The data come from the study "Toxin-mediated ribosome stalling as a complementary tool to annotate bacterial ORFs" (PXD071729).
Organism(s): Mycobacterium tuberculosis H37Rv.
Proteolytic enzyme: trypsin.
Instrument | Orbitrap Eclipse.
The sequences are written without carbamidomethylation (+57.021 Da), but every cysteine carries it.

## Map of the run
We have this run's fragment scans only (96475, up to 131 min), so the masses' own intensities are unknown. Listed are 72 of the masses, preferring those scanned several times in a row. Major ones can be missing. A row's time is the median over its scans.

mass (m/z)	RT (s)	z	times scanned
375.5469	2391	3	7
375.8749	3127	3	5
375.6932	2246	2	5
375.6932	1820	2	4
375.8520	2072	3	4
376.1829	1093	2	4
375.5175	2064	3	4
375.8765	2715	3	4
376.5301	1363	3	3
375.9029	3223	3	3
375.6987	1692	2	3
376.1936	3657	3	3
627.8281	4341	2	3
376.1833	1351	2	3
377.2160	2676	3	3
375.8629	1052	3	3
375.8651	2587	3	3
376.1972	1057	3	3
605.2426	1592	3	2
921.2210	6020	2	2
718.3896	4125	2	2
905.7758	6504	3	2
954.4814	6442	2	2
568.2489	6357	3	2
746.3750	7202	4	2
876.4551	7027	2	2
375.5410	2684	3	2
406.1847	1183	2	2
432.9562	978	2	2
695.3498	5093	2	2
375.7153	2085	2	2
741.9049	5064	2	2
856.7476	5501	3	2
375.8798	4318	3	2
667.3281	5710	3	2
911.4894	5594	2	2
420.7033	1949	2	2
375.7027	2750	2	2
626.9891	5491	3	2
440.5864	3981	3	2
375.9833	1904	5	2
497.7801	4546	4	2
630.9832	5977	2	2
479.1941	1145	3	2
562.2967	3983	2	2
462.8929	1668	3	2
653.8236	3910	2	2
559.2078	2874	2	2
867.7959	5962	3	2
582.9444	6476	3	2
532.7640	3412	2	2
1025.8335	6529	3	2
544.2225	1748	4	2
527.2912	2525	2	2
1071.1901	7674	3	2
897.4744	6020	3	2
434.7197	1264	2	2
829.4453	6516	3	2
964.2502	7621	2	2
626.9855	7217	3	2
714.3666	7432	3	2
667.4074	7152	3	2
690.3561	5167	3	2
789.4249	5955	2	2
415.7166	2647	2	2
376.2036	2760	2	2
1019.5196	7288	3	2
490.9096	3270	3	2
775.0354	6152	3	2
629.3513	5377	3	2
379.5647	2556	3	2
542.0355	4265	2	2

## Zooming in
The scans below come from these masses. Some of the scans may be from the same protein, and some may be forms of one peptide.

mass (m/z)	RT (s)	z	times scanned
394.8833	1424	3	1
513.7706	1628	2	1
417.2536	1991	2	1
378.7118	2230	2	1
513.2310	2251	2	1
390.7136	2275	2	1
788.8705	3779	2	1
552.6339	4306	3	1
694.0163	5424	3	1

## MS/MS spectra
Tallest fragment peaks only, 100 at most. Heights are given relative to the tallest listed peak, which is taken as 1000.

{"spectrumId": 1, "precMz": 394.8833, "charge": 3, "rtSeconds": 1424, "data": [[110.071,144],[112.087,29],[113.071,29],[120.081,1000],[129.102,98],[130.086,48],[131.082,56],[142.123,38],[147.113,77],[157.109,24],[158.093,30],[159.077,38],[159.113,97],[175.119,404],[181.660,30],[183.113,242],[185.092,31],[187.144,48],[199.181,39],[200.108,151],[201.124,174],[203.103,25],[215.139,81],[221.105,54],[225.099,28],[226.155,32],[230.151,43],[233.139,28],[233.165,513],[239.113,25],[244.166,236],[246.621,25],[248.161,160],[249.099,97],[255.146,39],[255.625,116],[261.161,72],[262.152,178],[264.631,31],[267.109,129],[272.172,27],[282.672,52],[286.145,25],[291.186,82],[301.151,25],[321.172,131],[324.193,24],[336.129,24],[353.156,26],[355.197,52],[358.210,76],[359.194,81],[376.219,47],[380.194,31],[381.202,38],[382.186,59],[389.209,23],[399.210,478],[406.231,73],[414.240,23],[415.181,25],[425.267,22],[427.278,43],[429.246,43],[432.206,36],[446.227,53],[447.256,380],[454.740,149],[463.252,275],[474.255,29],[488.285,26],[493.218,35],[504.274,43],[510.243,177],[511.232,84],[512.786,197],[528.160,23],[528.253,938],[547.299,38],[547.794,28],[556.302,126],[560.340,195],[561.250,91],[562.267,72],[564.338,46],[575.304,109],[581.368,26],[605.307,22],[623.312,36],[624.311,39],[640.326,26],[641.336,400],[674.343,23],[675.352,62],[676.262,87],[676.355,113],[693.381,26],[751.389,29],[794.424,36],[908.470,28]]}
Fragment matches: y1+ at 175.119, y4+ at 581.368, y4++ at 291.186, y6++ at 406.231, y7++ at 463.252, y8++ at 512.786, y9++ at 556.302, b2+ at 159.077, y1-H2O+ at 157.109, y1-NH3+ at 158.093, y3-NH3+ at 427.278, y4-NH3+ at 564.338, y4-NH3++ at 282.672, y5-NH3+ at 693.381, y6-NH3+ at 794.424, y7-NH3+ at 908.470, y7-NH3++ at 454.740, y8-NH3++ at 504.274, y9-H2O++ at 547.299, y9-NH3++ at 547.794, a2+ at 131.082, a3+ at 230.151, precursor-NH3+++ at 389.209, imm. H at 110.071, imm. R-NH3 at 112.087
Candidate peptides:
#1 ASVNTEHIRR 0.99
Protein: Conserved protein (Rv2778c, I6Y1P2)

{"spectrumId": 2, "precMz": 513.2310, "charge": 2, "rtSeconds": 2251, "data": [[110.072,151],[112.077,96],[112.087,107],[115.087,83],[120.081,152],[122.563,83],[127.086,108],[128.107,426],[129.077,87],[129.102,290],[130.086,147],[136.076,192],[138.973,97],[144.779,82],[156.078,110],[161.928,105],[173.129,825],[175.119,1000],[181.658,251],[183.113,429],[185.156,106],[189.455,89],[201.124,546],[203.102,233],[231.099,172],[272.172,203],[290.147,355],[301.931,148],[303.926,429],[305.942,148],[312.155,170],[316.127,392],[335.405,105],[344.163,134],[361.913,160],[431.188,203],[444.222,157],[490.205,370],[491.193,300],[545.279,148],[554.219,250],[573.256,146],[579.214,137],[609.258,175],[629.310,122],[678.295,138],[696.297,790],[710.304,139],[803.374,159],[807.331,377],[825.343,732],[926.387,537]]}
Fragment matches: y1+ at 175.119, y2+ at 290.147, y4+ at 609.258, y5+ at 696.297, y6+ at 825.343, y7+ at 926.387, b2+ at 201.124, y3-H2O+ at 490.205, y3-NH3+ at 491.193, y6-H2O+ at 807.331, b2-H2O+ at 183.113, b3-H2O+ at 312.155, a2+ at 173.129, int TE-CO at 203.102, int TE at 231.099, imm. R-NH3 at 112.087
Candidate peptides:
#1 VTESTW(+31.99)DR 0.90
Protein: Conserved protein (Rv2778c, I6Y1P2)

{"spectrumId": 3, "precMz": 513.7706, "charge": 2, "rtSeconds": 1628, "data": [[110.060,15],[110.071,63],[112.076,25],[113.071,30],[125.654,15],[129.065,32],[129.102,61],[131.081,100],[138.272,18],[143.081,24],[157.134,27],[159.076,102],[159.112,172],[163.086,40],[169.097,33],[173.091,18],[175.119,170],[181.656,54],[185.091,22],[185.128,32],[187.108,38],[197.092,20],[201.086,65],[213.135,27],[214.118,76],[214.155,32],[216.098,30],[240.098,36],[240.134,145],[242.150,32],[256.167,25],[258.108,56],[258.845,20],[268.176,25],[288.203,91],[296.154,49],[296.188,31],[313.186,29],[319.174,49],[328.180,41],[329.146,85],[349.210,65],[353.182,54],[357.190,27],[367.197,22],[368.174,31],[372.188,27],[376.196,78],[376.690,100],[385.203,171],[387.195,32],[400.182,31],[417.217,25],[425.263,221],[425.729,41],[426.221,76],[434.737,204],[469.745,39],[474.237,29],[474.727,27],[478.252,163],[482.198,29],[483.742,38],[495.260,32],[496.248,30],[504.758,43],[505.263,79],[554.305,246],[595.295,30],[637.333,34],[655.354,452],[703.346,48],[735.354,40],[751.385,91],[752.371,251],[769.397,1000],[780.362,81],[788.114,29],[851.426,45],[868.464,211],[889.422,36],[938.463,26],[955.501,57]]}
Compared with scan 1, this peptide measures about 156.10 Da lighter. Recurring here: that scan's b2+ and y1+. Moved by the same mass, divided by the ion's charge: scan 1's y4+ to 425.263 (y3+ here), y6++ to 328.180 (y5++ here), y7++ to 385.203 (y6++ here), y8++ to 434.737 (y7++ here), y9++ to 478.252 (y8++ here).
Fragment matches: y1+ at 175.119, y2+ at 288.203, y3+ at 425.263, y4+ at 554.305, y5+ at 655.354, y5++ at 328.180, y6+ at 769.397, y6++ at 385.203, y7+ at 868.464, y7++ at 434.737, y8+ at 955.501, y8++ at 478.252, b2+ at 159.076, b4+ at 372.188, y5-H2O++ at 319.174, y6-H2O+ at 751.385, y6-NH3+ at 752.371, y6-H2O++ at 376.196, y6-NH3++ at 376.690, y7-H2O++ at 425.729, y7-NH3++ at 426.221, y8-NH3+ at 938.463, b3-H2O+ at 240.134, a2+ at 131.081, int SV-CO at 159.112, int SV-H2O at 169.097, int SV at 187.108, int VN at 214.118, int NT at 216.098, int NTEH at 482.198, imm. H at 110.071
Candidate peptides:
#1 ASVNTEHIR 0.99
Protein: Conserved protein (Rv2778c, I6Y1P2)

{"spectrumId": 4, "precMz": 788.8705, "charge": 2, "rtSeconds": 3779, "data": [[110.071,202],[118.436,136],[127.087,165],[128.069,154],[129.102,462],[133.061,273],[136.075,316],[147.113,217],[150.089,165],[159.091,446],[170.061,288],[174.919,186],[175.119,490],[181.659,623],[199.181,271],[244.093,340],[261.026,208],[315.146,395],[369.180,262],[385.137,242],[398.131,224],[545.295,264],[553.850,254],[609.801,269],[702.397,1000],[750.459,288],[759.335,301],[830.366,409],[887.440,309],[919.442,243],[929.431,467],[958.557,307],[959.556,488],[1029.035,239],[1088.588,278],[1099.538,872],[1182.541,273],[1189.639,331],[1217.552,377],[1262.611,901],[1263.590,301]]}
Fragment matches: y1+ at 175.119, y6+ at 759.335, y7+ at 830.366, y8+ at 929.431, y10+ at 1099.538, y11+ at 1262.611, b2+ at 315.146, imm. H at 110.071, imm. Y at 136.075, imm. W at 159.091
Candidate peptides:
#1 WQYGIVATEHGCR 0.99
Protein: Conserved protein (Rv2778c, I6Y1P2)

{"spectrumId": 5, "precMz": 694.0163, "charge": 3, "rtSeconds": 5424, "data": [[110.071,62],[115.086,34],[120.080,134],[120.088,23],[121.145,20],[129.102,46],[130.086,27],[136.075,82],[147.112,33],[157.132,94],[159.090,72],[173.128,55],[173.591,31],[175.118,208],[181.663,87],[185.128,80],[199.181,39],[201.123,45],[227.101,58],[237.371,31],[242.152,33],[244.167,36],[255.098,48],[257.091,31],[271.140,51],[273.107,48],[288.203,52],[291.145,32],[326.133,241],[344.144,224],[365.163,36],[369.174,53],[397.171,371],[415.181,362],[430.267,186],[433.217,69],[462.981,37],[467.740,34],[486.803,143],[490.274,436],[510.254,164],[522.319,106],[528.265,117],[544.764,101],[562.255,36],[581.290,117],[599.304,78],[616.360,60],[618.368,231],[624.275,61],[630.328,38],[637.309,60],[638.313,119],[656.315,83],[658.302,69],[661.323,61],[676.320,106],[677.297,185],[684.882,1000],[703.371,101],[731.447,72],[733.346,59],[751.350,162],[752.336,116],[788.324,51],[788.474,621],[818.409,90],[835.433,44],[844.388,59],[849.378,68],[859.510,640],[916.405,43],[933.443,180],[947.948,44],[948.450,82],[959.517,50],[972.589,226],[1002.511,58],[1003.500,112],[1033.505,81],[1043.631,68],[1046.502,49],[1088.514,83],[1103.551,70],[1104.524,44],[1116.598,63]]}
Fragment matches: y1+ at 175.118, y2+ at 288.203, y5+ at 616.360, y7+ at 818.409, y8+ at 933.443, y10+ at 1103.551, y17++ at 947.948, b2+ at 185.128, b10+ at 1033.505, y8-NH3+ at 916.405, a2+ at 157.132, imm. H at 110.071, imm. Y at 136.075, imm. W at 159.090, y17++ isotope at 948.450
Candidate peptides:
#1 LAPEHPYPAGIDDSWAALR picked at isotope +1 0.80
Protein: Carboxylesterase NlhH (nlhH, P9WK87), if the peptide is right

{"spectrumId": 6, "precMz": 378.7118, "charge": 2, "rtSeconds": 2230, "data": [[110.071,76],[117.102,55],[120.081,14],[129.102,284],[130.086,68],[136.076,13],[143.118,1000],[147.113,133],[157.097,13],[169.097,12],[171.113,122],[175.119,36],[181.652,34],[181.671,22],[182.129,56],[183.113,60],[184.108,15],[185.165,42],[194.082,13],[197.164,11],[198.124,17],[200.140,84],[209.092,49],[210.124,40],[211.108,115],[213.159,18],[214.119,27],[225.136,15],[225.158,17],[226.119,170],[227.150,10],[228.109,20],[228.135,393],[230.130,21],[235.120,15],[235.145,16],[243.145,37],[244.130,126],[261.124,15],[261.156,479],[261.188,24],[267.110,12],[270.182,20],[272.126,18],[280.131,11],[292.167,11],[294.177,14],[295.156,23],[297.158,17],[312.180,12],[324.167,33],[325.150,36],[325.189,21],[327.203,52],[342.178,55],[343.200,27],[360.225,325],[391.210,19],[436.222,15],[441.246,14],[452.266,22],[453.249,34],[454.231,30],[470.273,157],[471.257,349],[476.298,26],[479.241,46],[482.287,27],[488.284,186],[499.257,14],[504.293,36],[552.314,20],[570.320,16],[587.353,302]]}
Fragment matches: y1+ at 175.119, b2+ at 169.097, b3+ at 226.119, b4+ at 325.189, a3+ at 198.124
Candidate peptides:
#1 PAGVWAR 0.85
Protein: Probable transcriptional regulatory protein (Rv1358, Q11028)
Further peaks fit a co-eluting peptide: GLVQVNK [z=2] - y1+ at 147.113, b2+ at 171.113, y2+ at 261.156, b3+ at 270.182, y3+ at 360.225, y4+ at 488.284, y5+ at 587.353

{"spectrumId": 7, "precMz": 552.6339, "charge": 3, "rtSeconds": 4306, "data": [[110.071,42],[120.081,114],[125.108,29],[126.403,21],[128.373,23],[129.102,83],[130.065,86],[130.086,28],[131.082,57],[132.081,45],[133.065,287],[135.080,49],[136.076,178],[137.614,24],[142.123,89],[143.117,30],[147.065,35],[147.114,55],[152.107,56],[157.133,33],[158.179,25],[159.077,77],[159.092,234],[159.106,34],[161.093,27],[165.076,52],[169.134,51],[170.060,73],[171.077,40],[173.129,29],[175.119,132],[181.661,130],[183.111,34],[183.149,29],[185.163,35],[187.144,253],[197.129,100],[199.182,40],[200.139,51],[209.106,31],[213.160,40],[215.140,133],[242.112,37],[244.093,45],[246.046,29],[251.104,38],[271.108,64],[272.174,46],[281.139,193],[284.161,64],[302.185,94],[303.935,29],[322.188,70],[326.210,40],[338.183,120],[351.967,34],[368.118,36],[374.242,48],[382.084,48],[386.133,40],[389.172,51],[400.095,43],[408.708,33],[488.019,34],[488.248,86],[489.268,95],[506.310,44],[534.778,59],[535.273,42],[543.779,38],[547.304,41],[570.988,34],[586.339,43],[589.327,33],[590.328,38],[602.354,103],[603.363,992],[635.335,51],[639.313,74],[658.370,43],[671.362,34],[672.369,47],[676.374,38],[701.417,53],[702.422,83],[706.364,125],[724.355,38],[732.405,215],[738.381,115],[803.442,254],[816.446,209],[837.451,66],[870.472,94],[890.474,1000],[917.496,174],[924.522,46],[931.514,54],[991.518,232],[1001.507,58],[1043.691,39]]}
Fragment matches: y1+ at 175.119, y2+ at 338.183, y5+ at 639.313, y6+ at 738.381, y7+ at 837.451, b2+ at 209.106, b7+ at 635.335, b8+ at 706.364, b13++ at 602.354, imm. H at 110.071, imm. Y at 136.076
Candidate peptides:
#1 AHAVGAQAIVVSVDYR 0.90
Protein: Carboxylesterase NlhH (nlhH, P9WK87)
Further peaks fit a co-eluting peptide: LTSAEPALFR [z=2] - b2+ at 215.140, y2+ at 322.188, y4+ at 506.310, y5+ at 603.363, y6+ at 732.405, y7+ at 803.442, y8+ at 890.474

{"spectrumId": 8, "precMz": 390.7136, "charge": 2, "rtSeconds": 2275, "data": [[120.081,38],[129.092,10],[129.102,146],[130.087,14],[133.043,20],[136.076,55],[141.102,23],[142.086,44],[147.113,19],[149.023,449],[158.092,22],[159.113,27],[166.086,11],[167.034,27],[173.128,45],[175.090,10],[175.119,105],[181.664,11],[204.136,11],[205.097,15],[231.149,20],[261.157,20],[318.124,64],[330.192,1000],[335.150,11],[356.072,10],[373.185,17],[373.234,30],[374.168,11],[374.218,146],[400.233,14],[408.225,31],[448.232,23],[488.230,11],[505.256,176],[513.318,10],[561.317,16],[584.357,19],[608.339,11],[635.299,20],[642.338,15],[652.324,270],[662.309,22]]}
Fragment matches: none made
Candidate peptides: unidentified

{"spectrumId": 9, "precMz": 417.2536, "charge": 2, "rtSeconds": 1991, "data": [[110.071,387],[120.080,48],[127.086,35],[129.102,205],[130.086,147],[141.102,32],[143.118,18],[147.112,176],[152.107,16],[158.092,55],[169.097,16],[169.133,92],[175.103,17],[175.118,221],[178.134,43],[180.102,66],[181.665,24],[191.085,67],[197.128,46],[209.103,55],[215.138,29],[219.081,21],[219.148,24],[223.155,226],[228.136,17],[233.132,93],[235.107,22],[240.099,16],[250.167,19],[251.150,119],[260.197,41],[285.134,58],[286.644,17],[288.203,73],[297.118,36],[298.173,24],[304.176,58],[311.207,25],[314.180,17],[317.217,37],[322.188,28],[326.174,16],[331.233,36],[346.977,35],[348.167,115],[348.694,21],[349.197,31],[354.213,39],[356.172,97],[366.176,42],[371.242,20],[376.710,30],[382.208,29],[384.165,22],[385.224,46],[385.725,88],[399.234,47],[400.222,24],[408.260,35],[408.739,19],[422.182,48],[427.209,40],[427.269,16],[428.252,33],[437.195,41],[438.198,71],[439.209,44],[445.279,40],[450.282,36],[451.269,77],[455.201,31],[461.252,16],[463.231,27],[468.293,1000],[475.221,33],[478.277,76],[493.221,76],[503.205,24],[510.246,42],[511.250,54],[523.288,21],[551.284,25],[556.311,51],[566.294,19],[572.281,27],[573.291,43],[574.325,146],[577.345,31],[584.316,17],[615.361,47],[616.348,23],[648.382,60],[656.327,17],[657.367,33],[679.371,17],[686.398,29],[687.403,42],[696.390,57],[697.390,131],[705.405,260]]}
Fragment matches: y1+ at 175.118, y4+ at 478.277, y5+ at 577.345, y6+ at 648.382, y7+ at 705.405, y1-NH3+ at 158.092, y3-NH3+ at 314.180, y4-NH3+ at 461.252, b2-NH3+ at 169.097, precursor-NH3++ at 408.739, imm. F at 120.080
Candidate peptides:
#1 KGAVFVGR 0.90
Protein: Conserved protein (Rv2778c, I6Y1P2)

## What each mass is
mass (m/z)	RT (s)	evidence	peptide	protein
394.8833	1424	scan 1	ASVNTEHIRR	Conserved protein (I6Y1P2)
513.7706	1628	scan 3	ASVNTEHIR	Conserved protein (I6Y1P2)
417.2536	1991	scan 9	KGAVFVGR	Conserved protein (I6Y1P2)
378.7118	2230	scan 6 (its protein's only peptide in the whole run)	PAGVWAR	Probable transcriptional regulatory protein (Q11028) (rests on one peptide)
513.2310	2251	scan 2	VTESTW(+31.99)DR	Conserved protein (I6Y1P2)
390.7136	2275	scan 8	unassigned	-
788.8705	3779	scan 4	WQYGIVATEHGCR	Conserved protein (I6Y1P2)
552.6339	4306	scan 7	AHAVGAQAIVVSVDYR	nlhH
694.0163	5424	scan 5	LAPEHPYPAGIDDSWAALR picked at isotope +1 (uncertain)	nlhH, if the peptide is right

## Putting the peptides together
- Scans 1, 2, 3, 4 and 9: 5 peptides of Conserved protein (Rv2778c, I6Y1P2). These scans cover residues 52-59, 96-116 and 135-144 of its 156 residues.